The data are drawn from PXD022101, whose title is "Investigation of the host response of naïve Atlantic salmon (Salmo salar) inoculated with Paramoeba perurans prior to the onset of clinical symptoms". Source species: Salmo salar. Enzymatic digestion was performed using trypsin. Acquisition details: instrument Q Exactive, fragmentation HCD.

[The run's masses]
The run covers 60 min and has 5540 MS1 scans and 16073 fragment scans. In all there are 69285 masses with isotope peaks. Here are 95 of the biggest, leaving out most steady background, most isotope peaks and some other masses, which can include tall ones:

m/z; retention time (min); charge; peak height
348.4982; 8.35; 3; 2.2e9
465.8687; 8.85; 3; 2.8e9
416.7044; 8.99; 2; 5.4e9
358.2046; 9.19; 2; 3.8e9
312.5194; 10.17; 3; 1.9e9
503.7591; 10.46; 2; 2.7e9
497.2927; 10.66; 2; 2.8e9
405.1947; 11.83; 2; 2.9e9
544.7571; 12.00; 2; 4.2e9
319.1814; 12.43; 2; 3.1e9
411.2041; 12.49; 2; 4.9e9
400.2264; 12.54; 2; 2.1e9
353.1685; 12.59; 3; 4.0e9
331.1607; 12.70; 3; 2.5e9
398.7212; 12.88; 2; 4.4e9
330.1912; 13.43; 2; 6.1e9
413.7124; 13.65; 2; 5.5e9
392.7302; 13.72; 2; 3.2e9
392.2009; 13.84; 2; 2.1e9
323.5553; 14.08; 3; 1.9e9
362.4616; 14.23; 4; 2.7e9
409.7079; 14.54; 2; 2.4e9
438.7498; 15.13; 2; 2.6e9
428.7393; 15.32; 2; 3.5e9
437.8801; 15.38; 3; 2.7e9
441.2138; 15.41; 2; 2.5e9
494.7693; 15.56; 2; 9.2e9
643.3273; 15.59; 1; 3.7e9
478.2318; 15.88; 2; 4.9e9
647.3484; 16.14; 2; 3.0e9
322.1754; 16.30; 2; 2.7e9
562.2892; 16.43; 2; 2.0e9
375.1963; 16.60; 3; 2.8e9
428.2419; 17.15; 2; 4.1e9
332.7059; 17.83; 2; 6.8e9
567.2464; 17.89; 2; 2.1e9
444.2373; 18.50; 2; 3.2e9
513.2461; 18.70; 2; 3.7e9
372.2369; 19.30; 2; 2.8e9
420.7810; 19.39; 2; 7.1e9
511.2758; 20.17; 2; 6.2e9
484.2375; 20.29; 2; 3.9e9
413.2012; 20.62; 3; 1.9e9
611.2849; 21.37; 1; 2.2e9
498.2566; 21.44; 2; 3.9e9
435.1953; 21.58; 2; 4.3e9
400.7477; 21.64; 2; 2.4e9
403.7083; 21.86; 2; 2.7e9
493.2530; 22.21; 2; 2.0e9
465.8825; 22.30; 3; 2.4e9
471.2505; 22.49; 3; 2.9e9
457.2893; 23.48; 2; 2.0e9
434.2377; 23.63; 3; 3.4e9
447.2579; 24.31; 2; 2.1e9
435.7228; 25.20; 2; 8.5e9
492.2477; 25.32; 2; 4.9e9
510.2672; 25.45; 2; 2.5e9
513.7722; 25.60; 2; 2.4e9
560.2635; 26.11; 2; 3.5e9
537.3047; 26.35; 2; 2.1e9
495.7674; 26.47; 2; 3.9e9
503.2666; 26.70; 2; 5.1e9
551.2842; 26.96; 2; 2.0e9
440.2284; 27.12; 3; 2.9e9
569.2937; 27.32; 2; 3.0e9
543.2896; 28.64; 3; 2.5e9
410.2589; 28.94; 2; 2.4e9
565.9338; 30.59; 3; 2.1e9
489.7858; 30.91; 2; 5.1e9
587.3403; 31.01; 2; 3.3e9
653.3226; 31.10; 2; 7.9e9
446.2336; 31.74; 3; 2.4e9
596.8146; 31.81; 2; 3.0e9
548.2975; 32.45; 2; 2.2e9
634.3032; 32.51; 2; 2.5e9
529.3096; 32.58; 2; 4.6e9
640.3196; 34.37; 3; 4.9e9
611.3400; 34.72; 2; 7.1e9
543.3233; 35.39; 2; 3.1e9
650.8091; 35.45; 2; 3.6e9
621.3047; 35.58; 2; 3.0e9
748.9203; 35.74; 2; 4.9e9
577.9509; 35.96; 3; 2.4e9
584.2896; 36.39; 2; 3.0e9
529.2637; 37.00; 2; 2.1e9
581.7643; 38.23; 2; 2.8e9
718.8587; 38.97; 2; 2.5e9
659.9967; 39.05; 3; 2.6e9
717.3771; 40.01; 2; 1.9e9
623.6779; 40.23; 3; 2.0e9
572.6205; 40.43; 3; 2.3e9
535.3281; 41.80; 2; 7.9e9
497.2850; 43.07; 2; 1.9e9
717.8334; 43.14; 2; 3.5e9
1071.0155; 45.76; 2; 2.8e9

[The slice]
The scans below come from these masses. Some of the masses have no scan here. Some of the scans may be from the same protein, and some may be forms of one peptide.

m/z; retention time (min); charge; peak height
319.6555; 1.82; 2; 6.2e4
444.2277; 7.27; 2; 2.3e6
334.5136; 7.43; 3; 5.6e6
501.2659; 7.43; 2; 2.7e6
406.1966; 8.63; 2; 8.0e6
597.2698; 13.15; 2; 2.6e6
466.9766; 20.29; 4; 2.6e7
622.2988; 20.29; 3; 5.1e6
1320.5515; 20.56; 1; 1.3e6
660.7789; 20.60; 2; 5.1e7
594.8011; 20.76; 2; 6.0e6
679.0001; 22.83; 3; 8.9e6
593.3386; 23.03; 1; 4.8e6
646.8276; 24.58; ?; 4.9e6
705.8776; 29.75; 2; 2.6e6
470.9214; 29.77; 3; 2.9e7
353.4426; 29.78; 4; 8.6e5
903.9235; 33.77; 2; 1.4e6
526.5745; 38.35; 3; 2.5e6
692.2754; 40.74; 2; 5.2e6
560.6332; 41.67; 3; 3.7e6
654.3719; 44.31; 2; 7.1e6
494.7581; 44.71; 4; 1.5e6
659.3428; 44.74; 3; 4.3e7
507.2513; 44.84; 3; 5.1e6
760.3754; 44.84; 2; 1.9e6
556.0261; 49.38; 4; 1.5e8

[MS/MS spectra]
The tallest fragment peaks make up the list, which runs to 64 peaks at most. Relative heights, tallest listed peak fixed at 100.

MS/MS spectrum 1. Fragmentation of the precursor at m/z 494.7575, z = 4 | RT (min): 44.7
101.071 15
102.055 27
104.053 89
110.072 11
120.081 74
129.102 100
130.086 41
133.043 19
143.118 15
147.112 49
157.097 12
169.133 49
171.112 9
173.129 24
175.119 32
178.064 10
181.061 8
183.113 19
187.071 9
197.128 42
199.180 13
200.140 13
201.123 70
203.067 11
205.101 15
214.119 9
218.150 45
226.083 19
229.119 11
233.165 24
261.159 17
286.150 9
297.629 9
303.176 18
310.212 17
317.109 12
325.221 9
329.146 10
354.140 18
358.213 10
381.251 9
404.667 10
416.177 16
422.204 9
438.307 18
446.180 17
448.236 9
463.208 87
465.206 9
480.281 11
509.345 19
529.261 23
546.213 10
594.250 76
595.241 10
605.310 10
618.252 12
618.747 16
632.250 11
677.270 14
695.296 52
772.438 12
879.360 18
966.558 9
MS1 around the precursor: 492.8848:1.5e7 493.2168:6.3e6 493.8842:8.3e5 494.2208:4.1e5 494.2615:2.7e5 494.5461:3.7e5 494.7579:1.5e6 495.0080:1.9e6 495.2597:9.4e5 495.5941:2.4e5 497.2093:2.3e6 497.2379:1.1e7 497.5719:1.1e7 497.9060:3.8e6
Candidates, best first: {"LSDNVLKPVIAMTMC(+57.02)QR": "very strong, 99%"}
From: Pentraxin family member (CRP, B5X672)
Peaks accounted for:
101.071: Imm-Q
104.053: Imm-M
133.043: Imm-C(cam)
173.129: a2
175.119: y1
183.113: b2-18
201.123: b2
286.150: y2-17
297.629: y4^2
303.176: y2
310.212: internal PVI
317.109: internal SDN
325.221: internal KPV
329.146: internal DNV
381.251: internal PVIA
404.667: y6-18^2
416.177: internal SDNV
438.307: internal VLKP
446.180: y3-17
463.208: y3
529.261: b5
594.250: y4
695.296: y5
879.360: y7-18
966.558: b9

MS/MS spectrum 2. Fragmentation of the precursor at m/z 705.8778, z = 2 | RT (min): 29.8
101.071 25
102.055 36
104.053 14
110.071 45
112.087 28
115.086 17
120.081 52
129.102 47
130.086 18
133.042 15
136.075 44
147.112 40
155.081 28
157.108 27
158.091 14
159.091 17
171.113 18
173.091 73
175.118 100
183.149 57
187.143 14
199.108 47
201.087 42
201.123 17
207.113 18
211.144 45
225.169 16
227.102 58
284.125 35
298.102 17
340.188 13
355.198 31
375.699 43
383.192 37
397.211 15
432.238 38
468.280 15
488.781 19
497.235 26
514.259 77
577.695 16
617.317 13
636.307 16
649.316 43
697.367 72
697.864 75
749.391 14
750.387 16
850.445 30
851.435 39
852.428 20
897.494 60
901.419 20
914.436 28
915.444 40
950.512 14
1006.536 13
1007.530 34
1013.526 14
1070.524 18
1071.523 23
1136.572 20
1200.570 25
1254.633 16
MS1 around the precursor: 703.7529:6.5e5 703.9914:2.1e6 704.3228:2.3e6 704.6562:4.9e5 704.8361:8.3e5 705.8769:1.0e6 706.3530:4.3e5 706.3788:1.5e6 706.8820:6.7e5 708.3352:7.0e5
Candidates, best first: {"RIEDVHLLMER": "very strong, 99%"}
From: a variant or close relative of Ectonucleotide pyrophosphatase/phosphodiesterase family member 2 isoform X1 (LOC100380685, A0A1S3M2P8)
Peaks accounted for:
102.055: Imm-E
104.053: Imm-M
110.071: Imm-H
112.087: Imm-R-17
157.108: y1-18
158.091: y1-17
175.118: y1
375.699: b6^2
432.238: b7^2
488.781: b8^2
497.235: b4-17
514.259: b4
697.367: prec-17^2
697.864: prec-17^2 13C
750.387: b6
897.494: y7

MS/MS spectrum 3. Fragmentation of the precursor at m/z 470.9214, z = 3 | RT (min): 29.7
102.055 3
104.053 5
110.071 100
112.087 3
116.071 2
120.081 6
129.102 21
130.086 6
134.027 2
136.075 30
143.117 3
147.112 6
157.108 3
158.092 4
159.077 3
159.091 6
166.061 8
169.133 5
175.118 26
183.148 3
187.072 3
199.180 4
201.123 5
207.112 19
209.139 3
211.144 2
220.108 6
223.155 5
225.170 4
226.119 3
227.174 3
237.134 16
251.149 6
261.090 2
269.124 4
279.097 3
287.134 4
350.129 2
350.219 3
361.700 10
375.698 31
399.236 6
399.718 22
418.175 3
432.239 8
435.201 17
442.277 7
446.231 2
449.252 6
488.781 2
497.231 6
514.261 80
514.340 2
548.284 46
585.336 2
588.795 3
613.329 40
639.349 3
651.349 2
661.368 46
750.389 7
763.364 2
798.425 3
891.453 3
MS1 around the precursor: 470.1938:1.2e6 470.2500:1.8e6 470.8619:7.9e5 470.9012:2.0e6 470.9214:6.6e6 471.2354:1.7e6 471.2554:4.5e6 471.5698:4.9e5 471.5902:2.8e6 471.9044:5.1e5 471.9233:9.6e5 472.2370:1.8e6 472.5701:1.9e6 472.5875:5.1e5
Same neutral mass as scan 2, at another charge and at about the same time. The peaks in common include that scan's b4, b6, b6^2, b7^2, b8^2 and y1.
Candidates, best first: {"RIEDVHLLMER": "very strong, 99%"}
From: a variant or close relative of Ectonucleotide pyrophosphatase/phosphodiesterase family member 2 isoform X1 (LOC100380685, A0A1S3M2P8)
Peaks accounted for:
102.055: Imm-E
104.053: Imm-M
110.071: Imm-H
112.087: Imm-R-17
157.108: y1-18
158.092: y1-17
175.118: y1
199.180: internal LL-28
209.139: internal VH-28
223.155: internal HL-28
227.174: internal LL
237.134: internal VH
251.149: internal HL
261.090: internal ME
287.134: y2-17
350.219: internal VHL
375.698: b6^2
399.236: b3
399.718: y6^2
418.175: y3-17
432.239: b7^2
435.201: y3
449.252: y7^2
488.781: b8^2
497.231: b4-17
514.261: b4
548.284: y4
585.336: a5
613.329: b5
661.368: y5
750.389: b6
798.425: y6

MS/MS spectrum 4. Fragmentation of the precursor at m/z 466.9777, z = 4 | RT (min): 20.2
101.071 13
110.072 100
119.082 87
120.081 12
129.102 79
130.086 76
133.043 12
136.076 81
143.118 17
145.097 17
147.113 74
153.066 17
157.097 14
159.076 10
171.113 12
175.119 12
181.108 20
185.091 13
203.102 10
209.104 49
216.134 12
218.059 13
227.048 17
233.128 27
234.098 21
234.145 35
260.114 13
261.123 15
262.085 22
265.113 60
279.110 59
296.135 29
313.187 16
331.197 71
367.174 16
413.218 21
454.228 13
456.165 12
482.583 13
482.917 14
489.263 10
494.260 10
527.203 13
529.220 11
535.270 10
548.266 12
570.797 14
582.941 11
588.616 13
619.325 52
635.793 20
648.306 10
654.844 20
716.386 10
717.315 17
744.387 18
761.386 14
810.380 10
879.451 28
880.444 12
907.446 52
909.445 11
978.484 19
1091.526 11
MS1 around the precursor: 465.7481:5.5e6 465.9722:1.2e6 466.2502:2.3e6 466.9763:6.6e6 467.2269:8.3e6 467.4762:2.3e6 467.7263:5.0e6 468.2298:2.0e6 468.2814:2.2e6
Candidates, best first: {"TC(+57.02)GTHAPYMRPVYPSK": "very strong, 99%"}
From: Ectonucleotide pyrophosphatase/phosphodiesterase family member 2 isoform X1 (LOC100380685, A0A1S3M2P8)
Peaks accounted for:
110.072: Imm-H
129.102: y1-18
130.086: y1-17
133.043: Imm-C(cam)
136.076: Imm-Y
147.113: y1
157.097: y3-18^2
159.076: internal GT
181.108: internal HA-28
185.091: internal PS
209.104: internal HA
216.134: y2-18
218.059: internal C(+57.02)G
233.128: internal PY-28
234.145: y2
261.123: internal PY
262.085: b2
279.110: b5^2
296.135: internal GTH
313.187: y3-18
331.197: y3
367.174: internal GTHA
413.218: y10^3
456.165: internal C(+57.02)GTH
482.583: y12^3
482.917: y12^3 13C
489.263: y8^2
494.260: y4
535.270: y14^3
548.266: internal PYMR
570.797: y9^2
588.616: y15^3
619.325: y10^2
654.844: y11^2
744.387: internal PYMRPV

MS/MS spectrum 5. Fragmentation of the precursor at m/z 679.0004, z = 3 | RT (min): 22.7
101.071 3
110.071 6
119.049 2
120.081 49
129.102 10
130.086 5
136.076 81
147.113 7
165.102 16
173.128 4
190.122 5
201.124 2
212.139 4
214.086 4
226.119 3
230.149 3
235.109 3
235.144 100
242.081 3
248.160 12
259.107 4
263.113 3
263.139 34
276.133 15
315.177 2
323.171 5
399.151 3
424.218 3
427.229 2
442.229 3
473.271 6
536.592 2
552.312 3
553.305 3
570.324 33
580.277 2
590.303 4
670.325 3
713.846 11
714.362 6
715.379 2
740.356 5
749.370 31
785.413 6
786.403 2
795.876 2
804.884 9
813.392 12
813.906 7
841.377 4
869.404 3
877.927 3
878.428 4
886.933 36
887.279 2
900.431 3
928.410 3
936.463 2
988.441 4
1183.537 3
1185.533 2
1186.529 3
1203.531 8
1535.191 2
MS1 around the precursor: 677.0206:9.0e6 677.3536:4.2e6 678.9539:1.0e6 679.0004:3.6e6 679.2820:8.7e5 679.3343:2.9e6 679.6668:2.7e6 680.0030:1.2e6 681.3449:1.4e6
Candidates, best first: {"YVFQASRPGEDAGSPPQTK": "very strong, 99%"}
From: Ectonucleotide pyrophosphatase/phosphodiesterase family member 2 isoform X1 (LOC100380685, A0A1S3M2P8)
Peaks accounted for:
101.071: Imm-Q
120.081: Imm-F
129.102: y1-18
130.086: y1-17
136.076: Imm-Y
147.113: y1
226.119: internal PQ
230.149: y2-18
235.144: a2
248.160: y2
263.139: b2
276.133: internal FQ
315.177: internal ASR
323.171: internal PPQ
399.151: internal PGED
424.218: internal PPQT
473.271: y4
552.312: y5-18
553.305: y5-17
570.324: y5
670.325: y13^2
713.846: y14^2
740.356: y15-18^2
749.370: y15^2
785.413: y8
804.884: y16-17^2
813.392: y16^2
877.927: y17-18^2
878.428: y17-17^2
886.933: y17^2
900.431: y9
936.463: y18^2

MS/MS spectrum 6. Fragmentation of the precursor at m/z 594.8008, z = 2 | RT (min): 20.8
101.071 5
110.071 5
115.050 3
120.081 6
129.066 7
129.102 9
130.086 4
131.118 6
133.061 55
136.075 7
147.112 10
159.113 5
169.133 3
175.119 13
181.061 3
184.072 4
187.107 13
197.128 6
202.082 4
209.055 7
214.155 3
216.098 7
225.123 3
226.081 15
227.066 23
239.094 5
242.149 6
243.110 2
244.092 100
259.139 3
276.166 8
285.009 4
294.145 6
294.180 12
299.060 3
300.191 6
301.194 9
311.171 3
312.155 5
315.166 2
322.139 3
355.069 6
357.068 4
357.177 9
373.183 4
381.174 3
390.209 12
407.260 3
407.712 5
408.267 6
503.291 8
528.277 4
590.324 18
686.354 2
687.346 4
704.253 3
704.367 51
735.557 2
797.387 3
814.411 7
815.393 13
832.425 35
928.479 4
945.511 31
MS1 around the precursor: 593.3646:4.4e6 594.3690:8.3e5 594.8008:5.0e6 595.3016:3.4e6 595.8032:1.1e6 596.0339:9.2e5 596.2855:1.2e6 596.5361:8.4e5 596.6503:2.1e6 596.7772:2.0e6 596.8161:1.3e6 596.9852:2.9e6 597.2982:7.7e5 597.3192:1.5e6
Candidates, best first: {"DQLQNSLNTR": "very strong, 99%"}
From: a variant or close relative of C-type lectin domain family 4 member M isoform X1 (LOC123741583, A0ABM3EGV6)
Peaks accounted for:
101.071: Imm-Q
175.119: y1
184.072: internal NS-18
202.082: internal NS
214.155: internal QL-28
216.098: a2
226.081: b2-18
227.066: b2-17
242.149: internal QL
243.110: internal QN
244.092: b2
259.139: y2-17
276.166: y2
315.166: internal NSL
357.177: b3
373.183: y3-17
390.209: y3
407.712: y7-18^2
503.291: y4
528.277: y9-18^2
590.324: y5
686.354: y6-18
687.346: y6-17
704.367: y6
814.411: y7-18
815.393: y7-17
832.425: y7
928.479: y8-17
945.511: y8

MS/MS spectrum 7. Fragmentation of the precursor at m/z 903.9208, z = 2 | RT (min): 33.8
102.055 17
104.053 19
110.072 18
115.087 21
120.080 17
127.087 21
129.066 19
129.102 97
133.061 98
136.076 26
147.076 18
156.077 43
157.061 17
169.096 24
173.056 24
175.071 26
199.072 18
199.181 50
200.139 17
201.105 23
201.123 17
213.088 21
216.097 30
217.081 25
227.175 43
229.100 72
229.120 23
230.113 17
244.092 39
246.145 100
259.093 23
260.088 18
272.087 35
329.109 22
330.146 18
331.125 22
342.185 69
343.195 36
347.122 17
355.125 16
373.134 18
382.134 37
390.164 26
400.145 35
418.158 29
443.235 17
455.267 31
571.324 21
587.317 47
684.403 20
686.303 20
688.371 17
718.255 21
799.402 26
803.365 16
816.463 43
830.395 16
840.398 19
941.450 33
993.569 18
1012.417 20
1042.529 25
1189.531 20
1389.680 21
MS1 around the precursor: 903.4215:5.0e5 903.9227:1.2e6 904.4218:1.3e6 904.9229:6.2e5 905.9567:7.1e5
Candidates, best first: {"SSDGASEEEVKTPMLLN": "very strong, 99%"}
From: H-2 class I histocompatibility antigen, Q10 alpha chain isoform X1 (LOC106569936, A0ABM3CVN0)
Peaks accounted for:
102.055: Imm-E
104.053: Imm-M
133.061: y1
147.076: a2
157.061: b2-18
175.071: b2
216.097: internal GAS
229.120: y2-17
244.092: internal DGA
246.145: y2
260.088: internal SDG
272.087: b3-18
329.109: b4-18
330.146: internal TPM
331.125: internal SDGA
342.185: internal PML
347.122: b4
390.164: a5
400.145: b5-18
418.158: b5
443.235: internal TPML
455.267: internal PMLL
587.317: y5
688.371: y6
816.463: y7
1389.680: y12

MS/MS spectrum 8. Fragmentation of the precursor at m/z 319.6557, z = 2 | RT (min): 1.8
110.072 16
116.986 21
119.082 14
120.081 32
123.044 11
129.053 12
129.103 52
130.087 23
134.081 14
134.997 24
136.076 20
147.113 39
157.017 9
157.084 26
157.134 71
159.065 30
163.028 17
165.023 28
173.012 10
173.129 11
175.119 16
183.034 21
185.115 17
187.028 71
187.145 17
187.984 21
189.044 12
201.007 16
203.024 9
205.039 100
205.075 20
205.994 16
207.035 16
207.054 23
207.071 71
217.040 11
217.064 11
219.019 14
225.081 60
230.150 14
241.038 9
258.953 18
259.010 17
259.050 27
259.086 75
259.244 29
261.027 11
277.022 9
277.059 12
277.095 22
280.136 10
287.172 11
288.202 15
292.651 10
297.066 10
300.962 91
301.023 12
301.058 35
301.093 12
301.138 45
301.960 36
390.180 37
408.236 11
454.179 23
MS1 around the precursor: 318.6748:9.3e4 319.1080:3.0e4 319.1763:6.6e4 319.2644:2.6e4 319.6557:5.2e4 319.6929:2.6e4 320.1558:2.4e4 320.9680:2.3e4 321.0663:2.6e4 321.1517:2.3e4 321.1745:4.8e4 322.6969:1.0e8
Candidates, best first: no confident match

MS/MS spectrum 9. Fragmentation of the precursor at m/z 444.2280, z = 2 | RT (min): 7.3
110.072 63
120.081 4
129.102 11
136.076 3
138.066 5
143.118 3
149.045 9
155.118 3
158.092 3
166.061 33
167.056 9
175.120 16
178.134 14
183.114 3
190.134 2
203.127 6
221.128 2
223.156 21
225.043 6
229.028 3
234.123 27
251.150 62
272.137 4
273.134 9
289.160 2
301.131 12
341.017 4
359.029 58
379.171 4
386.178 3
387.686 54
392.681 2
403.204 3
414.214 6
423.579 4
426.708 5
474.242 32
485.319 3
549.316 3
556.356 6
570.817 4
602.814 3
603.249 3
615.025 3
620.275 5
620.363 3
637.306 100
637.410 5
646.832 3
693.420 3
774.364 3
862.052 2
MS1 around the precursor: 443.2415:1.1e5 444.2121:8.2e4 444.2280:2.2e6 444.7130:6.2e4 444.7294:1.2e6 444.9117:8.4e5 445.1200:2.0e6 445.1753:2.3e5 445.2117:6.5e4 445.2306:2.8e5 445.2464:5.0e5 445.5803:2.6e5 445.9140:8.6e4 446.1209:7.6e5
Candidates, best first: {"LHYANNR": "very strong, 99%"}
From: Ectonucleotide pyrophosphatase/phosphodiesterase family member 2 isoform X1 (LOC100380685, A0A1S3M2P8)
Peaks accounted for:
110.072: Imm-H
136.076: Imm-Y
158.092: y1-17
175.120: y1
223.156: a2
234.123: b4-18^2
251.150: b2
272.137: y2-17
273.134: internal HY-28
289.160: y2
301.131: internal HY
379.171: y6-17^2
386.178: y3-17
387.686: y6^2
403.204: y3
414.214: b3
474.242: y4
620.275: y5-17
637.306: y5
774.364: y6

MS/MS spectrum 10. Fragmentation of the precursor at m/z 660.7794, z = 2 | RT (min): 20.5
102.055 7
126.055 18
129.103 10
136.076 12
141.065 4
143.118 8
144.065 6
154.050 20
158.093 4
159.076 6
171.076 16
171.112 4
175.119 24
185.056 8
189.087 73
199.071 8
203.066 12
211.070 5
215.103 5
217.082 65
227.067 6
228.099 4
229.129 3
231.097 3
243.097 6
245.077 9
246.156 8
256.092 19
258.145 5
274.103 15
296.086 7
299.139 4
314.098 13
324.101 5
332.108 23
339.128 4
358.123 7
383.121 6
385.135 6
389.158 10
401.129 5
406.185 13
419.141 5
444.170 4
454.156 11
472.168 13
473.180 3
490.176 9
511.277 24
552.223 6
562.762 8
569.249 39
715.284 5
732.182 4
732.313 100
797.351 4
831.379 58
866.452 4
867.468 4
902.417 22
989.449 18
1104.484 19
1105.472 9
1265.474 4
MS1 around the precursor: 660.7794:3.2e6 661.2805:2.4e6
Candidates, best first: {"SEDSAVYYC(+57.02)AR": "very strong, 99%"}
Peaks accounted for:
102.055: Imm-E
136.076: Imm-Y
141.065: internal SA-18
143.118: internal AV-28
158.093: y1-17
159.076: internal SA
171.112: internal AV
175.119: y1
185.056: internal DS-18
189.087: a2
199.071: b2-18
203.066: internal DS
217.082: b2
227.067: internal ED-18
229.129: y2-17
245.077: internal ED
246.156: y2
256.092: internal DSA-18
258.145: internal SAV
274.103: internal DSA
314.098: b3-18
324.101: internal YC(+57.02)
332.108: b3
389.158: y3-17
401.129: b4-18
406.185: y3
419.141: b4
472.168: b5-18
490.176: b5
552.223: y4-17
569.249: y4
715.284: y5-17
732.313: y5
831.379: y6
902.417: y7
989.449: y8
1104.484: y9

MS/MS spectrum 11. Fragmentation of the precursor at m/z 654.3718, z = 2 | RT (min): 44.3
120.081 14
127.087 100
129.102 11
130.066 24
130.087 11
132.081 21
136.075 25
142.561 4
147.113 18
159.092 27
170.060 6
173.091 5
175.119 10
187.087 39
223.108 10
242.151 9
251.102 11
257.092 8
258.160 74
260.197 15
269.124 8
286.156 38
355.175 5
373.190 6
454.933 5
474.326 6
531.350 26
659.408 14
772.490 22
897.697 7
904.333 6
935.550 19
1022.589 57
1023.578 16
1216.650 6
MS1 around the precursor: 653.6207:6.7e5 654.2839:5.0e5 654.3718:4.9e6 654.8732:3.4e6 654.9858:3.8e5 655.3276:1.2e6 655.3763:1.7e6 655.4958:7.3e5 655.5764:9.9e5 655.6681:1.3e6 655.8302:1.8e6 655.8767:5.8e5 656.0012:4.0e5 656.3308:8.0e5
Candidates, best first: {"VWSYLQGTLLK": "very strong, 98%"}
From: Ectonucleotide pyrophosphatase/phosphodiesterase family member 2 isoform X1 (LOC100380685, A0A1S3M2P8)
Peaks accounted for:
129.102: y1-18
130.087: y1-17
136.075: Imm-Y
147.113: y1
159.092: Imm-W
223.108: internal SY-28
242.151: internal LQ
251.102: internal SY
258.160: a2
260.197: y2
286.156: b2
355.175: b3-18
373.190: b3
474.326: y4
531.350: y5
659.408: y6
772.490: y7
935.550: y8
1022.589: y9

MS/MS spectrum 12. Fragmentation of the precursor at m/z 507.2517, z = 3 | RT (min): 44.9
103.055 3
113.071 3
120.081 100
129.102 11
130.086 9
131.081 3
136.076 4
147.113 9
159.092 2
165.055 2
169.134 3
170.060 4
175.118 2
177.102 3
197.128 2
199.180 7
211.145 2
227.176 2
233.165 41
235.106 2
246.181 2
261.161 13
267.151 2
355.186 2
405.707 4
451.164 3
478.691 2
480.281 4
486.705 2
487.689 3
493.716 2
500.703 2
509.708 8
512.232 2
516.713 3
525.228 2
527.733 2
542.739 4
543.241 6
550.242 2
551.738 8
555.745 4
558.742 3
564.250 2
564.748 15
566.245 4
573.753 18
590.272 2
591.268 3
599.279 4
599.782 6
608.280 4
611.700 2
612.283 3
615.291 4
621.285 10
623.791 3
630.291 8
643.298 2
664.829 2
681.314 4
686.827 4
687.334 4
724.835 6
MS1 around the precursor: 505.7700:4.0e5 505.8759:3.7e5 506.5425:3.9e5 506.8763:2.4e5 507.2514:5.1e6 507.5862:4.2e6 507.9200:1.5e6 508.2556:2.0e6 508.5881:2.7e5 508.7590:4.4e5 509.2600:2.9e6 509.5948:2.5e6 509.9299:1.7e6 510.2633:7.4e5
Candidates, best first: {"FIIPVETSDSFVK and a potassium ion in place of a proton (+37.956 Da), position not fixed by the fragments": "strong, 90%"}
From: Pentraxin family member (CRP, B5X672)
Peaks accounted for:
120.081: Imm-F
129.102: y1-18
130.086: y1-17
147.113: y1
197.128: y3^2
199.180: internal II-28
211.145: internal IP
227.176: internal II
233.165: a2
235.106: internal SF
246.181: y2
261.161: b2
480.281: y4
516.713: y9-17^2
525.228: y9^2
564.748: y10-18^2
573.753: y10^2
621.285: y11-18^2
630.291: y11^2

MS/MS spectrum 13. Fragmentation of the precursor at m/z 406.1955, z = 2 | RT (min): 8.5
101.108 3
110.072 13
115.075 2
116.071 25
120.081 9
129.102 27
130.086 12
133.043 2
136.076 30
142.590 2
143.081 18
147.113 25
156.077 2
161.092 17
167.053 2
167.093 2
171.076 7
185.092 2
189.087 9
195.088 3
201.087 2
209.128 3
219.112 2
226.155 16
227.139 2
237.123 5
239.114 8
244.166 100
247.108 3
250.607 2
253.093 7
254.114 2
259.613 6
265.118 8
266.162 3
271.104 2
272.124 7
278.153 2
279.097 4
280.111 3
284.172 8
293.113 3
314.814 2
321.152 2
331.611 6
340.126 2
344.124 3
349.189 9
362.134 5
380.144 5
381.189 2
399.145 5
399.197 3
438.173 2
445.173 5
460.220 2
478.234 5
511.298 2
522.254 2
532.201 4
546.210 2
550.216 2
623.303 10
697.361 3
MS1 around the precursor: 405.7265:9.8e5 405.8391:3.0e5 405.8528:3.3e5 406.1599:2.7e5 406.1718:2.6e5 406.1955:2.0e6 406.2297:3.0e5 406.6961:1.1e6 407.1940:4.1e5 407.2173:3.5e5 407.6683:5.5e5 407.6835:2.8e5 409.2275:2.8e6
Candidates, best first: {"STTYDPK": "strong, 95%"}
From: Ectonucleotide pyrophosphatase/phosphodiesterase family member 2 isoform X1 (LOC100380685, A0A1S3M2P8)
Peaks accounted for:
101.108: Imm-K
129.102: y1-18
130.086: y1-17
136.076: Imm-Y
147.113: y1
161.092: a2
171.076: b2-18
189.087: b2
226.155: y2-18
227.139: y2-17
237.123: internal TY-28
244.166: y2
247.108: internal TY-18
265.118: internal TY
272.124: b3-18
279.097: internal YD
362.134: internal TYD-18
380.144: internal TYD
522.254: y4
550.216: b5-18
623.303: y5

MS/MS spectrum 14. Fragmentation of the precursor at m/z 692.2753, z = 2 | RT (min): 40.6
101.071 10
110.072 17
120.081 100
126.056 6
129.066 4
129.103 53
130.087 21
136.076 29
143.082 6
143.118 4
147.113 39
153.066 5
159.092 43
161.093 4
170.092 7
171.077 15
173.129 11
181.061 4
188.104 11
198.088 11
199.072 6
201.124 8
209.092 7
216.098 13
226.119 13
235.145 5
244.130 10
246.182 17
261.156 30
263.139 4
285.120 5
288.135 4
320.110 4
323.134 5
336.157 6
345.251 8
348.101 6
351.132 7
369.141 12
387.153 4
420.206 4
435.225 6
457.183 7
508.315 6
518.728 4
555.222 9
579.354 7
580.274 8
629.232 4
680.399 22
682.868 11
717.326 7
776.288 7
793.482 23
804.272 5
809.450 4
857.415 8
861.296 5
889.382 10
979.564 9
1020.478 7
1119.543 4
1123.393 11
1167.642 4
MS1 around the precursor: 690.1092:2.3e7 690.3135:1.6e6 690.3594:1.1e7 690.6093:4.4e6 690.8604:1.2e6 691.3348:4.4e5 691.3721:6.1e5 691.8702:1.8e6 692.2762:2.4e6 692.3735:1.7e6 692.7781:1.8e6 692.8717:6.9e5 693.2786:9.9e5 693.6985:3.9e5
Candidates, best first: {"C(+39.99)GFFGDHGFDNK": "moderate, 70%"}
From: Ectonucleotide pyrophosphatase/phosphodiesterase family member 2 isoform X1 (LOC100380685, A0A1S3M2P8), if the peptide is right
Peaks accounted for:
110.072: Imm-H
120.081: Imm-F
129.103: y1-18
130.087: y1-17
147.113: y1
244.130: y2-17
261.156: y2
320.110: a3
348.101: b3
457.183: internal FGDH
518.728: y9^2
580.274: y5
717.326: y6
804.272: b7
861.296: b8
889.382: y8
1123.393: b10

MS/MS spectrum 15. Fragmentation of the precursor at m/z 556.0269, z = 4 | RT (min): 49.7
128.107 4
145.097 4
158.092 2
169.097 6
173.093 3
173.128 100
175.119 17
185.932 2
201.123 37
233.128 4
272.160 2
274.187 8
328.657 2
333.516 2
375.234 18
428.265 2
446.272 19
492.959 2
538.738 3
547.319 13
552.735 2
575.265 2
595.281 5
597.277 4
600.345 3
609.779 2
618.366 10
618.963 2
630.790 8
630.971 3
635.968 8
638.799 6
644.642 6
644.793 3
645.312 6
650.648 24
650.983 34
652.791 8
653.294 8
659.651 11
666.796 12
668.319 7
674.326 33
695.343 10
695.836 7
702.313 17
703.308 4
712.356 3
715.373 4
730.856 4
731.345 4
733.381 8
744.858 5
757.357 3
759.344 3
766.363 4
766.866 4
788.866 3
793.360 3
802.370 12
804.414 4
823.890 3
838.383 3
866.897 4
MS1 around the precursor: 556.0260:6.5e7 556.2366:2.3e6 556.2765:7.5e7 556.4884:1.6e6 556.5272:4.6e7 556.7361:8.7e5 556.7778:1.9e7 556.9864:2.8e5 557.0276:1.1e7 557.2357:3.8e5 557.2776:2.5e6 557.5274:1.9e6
Candidates, best first: unidentified

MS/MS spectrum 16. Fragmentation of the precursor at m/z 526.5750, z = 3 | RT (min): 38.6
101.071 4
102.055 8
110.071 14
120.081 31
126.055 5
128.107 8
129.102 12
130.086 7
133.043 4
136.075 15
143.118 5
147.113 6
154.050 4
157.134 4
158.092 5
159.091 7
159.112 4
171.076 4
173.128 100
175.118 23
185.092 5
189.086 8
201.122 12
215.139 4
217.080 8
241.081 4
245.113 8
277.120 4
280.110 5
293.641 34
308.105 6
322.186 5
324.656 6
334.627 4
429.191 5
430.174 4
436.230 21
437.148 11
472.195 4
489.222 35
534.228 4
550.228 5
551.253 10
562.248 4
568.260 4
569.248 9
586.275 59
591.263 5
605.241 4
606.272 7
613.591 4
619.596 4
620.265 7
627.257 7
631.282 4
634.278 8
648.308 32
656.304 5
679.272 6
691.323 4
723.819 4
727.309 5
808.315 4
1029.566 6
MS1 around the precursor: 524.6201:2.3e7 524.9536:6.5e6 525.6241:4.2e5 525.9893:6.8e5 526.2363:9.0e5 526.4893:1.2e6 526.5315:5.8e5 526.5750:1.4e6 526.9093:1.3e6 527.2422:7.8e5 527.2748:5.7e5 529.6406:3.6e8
Candidates, best first: {"C(+57.02)FELEEALPPGC(+57.02)R": "very strong, 99%"}
From: Ectonucleotide pyrophosphatase/phosphodiesterase family member 2 isoform X1 (LOC100380685, A0A1S3M2P8)
Peaks accounted for:
102.055: Imm-E
120.081: Imm-F
133.043: a1
158.092: y1-17
175.118: y1
245.113: y4^2
280.110: a2
293.641: y5^2
308.105: b2
437.148: b3
472.195: y4-17
489.222: y4
550.228: b4
569.248: y5-17
586.275: y5
679.272: b5
808.315: b6

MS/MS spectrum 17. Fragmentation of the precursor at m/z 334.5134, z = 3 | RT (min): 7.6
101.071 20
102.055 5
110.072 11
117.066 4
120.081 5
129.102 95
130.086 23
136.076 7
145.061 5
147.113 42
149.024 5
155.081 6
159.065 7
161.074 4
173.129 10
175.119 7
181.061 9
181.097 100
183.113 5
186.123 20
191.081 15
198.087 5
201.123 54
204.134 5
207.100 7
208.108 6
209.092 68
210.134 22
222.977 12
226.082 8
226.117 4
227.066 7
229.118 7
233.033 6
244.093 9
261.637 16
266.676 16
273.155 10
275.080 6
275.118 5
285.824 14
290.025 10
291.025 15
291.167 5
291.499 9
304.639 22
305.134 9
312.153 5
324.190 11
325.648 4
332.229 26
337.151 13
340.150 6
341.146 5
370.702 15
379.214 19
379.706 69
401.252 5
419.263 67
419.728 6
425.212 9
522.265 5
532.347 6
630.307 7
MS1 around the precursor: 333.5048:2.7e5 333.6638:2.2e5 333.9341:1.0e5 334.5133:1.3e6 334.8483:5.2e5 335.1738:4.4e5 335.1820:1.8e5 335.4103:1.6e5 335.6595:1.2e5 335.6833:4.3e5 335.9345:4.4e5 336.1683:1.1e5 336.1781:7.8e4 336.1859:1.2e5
Candidates, best first: {"EPQDLSGKK": "very strong, 99%"}
From: Pentraxin family member (CRP, B5X672)
Peaks accounted for:
101.071: Imm-Q
102.055: a1
129.102: y1-18
130.086: y1-17
147.113: y1
209.092: b2-18
210.134: y4^2
266.676: y5^2
273.155: internal SGK
291.499: y8^3
324.190: y6^2
332.229: y3
337.151: b3-18
341.146: internal PQD
379.214: y7-18^2
379.706: y7-17^2
401.252: y4-18
419.263: y4
532.347: y5

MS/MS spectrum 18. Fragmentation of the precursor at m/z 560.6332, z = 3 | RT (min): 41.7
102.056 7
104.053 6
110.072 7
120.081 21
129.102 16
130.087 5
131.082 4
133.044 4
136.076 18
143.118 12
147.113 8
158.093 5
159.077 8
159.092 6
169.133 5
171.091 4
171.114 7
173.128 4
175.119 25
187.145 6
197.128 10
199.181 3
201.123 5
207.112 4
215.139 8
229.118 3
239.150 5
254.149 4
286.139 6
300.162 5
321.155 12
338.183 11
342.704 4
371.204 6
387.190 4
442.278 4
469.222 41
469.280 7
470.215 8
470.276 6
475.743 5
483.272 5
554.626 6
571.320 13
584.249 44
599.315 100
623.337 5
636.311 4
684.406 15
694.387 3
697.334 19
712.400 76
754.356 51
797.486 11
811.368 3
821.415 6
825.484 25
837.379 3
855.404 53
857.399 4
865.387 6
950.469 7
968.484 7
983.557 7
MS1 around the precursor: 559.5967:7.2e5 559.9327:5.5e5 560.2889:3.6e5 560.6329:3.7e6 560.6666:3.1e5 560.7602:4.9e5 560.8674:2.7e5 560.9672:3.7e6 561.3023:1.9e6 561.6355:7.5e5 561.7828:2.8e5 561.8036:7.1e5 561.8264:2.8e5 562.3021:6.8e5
Candidates, best first: {"VRDVEILTGLDMYR": "very strong, 99%"}
From: a variant or close relative of Ectonucleotide pyrophosphatase/phosphodiesterase family member 2 isoform X1 (LOC100380685, A0A1S3M2P8)
Peaks accounted for:
102.056: Imm-E
104.053: Imm-M
120.081: b2-17^2
131.082: internal TG-28
136.076: Imm-Y
143.118: internal GL-28
158.093: y1-17
159.077: internal TG
171.114: internal GL
175.119: y1
187.145: internal LT-28
197.128: internal LT-18
201.123: internal VE-28
215.139: internal LT
229.118: internal VE
239.150: b2-17
286.139: internal GLD
300.162: b5^2
321.155: y2-17
338.183: y2
371.204: b3
387.190: internal TGLD
442.278: a4
469.222: y3
470.276: b4
475.743: y8-18^2
483.272: b9-18^2
554.626: prec-18^3
571.320: a5
584.249: y4
599.315: b5
684.406: a6
694.387: b6-18
697.334: y5
712.400: b6
754.356: y6
797.486: a7
825.484: b7
855.404: y7
950.469: y8-18
968.484: y8
983.557: b9

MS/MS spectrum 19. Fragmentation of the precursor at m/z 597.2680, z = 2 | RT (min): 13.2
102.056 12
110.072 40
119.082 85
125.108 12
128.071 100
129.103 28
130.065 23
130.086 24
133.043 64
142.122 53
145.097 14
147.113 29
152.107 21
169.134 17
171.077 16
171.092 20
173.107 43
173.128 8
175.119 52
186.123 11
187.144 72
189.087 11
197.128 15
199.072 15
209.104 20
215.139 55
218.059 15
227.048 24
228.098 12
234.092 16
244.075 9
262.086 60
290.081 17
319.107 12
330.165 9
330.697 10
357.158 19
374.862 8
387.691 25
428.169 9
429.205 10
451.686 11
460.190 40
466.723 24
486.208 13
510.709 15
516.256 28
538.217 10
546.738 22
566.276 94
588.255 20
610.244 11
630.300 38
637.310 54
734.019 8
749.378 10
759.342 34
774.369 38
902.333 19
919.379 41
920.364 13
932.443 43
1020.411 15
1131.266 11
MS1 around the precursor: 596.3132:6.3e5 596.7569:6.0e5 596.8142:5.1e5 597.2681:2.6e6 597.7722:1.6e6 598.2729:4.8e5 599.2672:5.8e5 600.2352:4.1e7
Candidates, best first: {"TC(+57.02)GTHAPYMR": "strong, 90%"}
From: Ectonucleotide pyrophosphatase/phosphodiesterase family member 2 isoform X1 (LOC100380685, A0A1S3M2P8)
Peaks accounted for:
110.072: Imm-H
133.043: Imm-C(cam)
175.119: y1
234.092: a2
244.075: b2-18
262.086: b2
319.107: b3
387.691: y6^2
429.205: y7-18^2
466.723: y8^2
546.738: y9^2
566.276: y4
588.255: prec-18^2
610.244: b6-18
637.310: y5
774.369: y6
932.443: y8

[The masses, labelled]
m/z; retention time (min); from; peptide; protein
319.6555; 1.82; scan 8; no label; -
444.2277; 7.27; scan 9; LHYANNR; Ectonucleotide pyrophosphatase/phosphodiesterase family member 2 isoform X1 (A0A1S3M2P8)
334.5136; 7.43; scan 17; EPQDLSGKK; CRP
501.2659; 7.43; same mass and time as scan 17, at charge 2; EPQDLSGKK; CRP
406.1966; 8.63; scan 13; STTYDPK; Ectonucleotide pyrophosphatase/phosphodiesterase family member 2 isoform X1 (A0A1S3M2P8)
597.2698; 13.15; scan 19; TC(+57.02)GTHAPYMR; Ectonucleotide pyrophosphatase/phosphodiesterase family member 2 isoform X1 (A0A1S3M2P8)
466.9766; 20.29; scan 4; TC(+57.02)GTHAPYMRPVYPSK; Ectonucleotide pyrophosphatase/phosphodiesterase family member 2 isoform X1 (A0A1S3M2P8)
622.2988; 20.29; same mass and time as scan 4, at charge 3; TC(+57.02)GTHAPYMRPVYPSK; Ectonucleotide pyrophosphatase/phosphodiesterase family member 2 isoform X1 (A0A1S3M2P8)
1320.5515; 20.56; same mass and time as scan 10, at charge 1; SEDSAVYYC(+57.02)AR; -
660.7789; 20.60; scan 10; SEDSAVYYC(+57.02)AR; -
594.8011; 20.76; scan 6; DQLQNSLNTR; a variant or close relative of C-type lectin domain family 4 member M isoform X1 (A0ABM3EGV6)
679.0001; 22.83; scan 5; YVFQASRPGEDAGSPPQTK; Ectonucleotide pyrophosphatase/phosphodiesterase family member 2 isoform X1 (A0A1S3M2P8)
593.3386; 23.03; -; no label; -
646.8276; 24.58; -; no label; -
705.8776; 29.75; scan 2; RIEDVHLLMER; a variant or close relative of Ectonucleotide pyrophosphatase/phosphodiesterase family member 2 isoform X1 (A0A1S3M2P8)
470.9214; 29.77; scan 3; RIEDVHLLMER; a variant or close relative of Ectonucleotide pyrophosphatase/phosphodiesterase family member 2 isoform X1 (A0A1S3M2P8)
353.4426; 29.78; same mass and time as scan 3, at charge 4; RIEDVHLLMER; a variant or close relative of Ectonucleotide pyrophosphatase/phosphodiesterase family member 2 isoform X1 (A0A1S3M2P8)
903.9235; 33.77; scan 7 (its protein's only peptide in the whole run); SSDGASEEEVKTPMLLN; H-2 class I histocompatibility antigen, Q10 alpha chain isoform X1 (A0ABM3CVN0) (rests on one peptide)
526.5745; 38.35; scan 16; C(+57.02)FELEEALPPGC(+57.02)R; Ectonucleotide pyrophosphatase/phosphodiesterase family member 2 isoform X1 (A0A1S3M2P8)
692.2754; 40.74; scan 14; C(+39.99)GFFGDHGFDNK (uncertain); Ectonucleotide pyrophosphatase/phosphodiesterase family member 2 isoform X1 (A0A1S3M2P8), if the peptide is right
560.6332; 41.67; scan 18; VRDVEILTGLDMYR; a variant or close relative of Ectonucleotide pyrophosphatase/phosphodiesterase family member 2 isoform X1 (A0A1S3M2P8)
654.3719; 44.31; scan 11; VWSYLQGTLLK; Ectonucleotide pyrophosphatase/phosphodiesterase family member 2 isoform X1 (A0A1S3M2P8)
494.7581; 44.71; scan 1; LSDNVLKPVIAMTMC(+57.02)QR; CRP
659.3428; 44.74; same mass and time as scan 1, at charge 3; LSDNVLKPVIAMTMC(+57.02)QR; CRP
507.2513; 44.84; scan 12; FIIPVETSDSFVK and a potassium ion in place of a proton (+37.956 Da), position not fixed by the fragments; CRP
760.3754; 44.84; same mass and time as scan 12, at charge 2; FIIPVETSDSFVK with a potassium ion in place of a proton (+37.956 Da) (unlocalised); CRP
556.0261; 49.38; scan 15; no label; -

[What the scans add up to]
- Scans 1, 12 and 17: 3 peptides of Pentraxin family member (CRP, B5X672). These scans cover residues 24-62 of its 231 residues.
- Scans 2, 3, 4, 5, 9, 11, 13, 16, 18 and 19: 9 peptides of Ectonucleotide pyrophosphatase/phosphodiesterase family member 2 isoform X1 (LOC100380685, A0A1S3M2P8) or of its close relatives. Scan 14 may belong here too.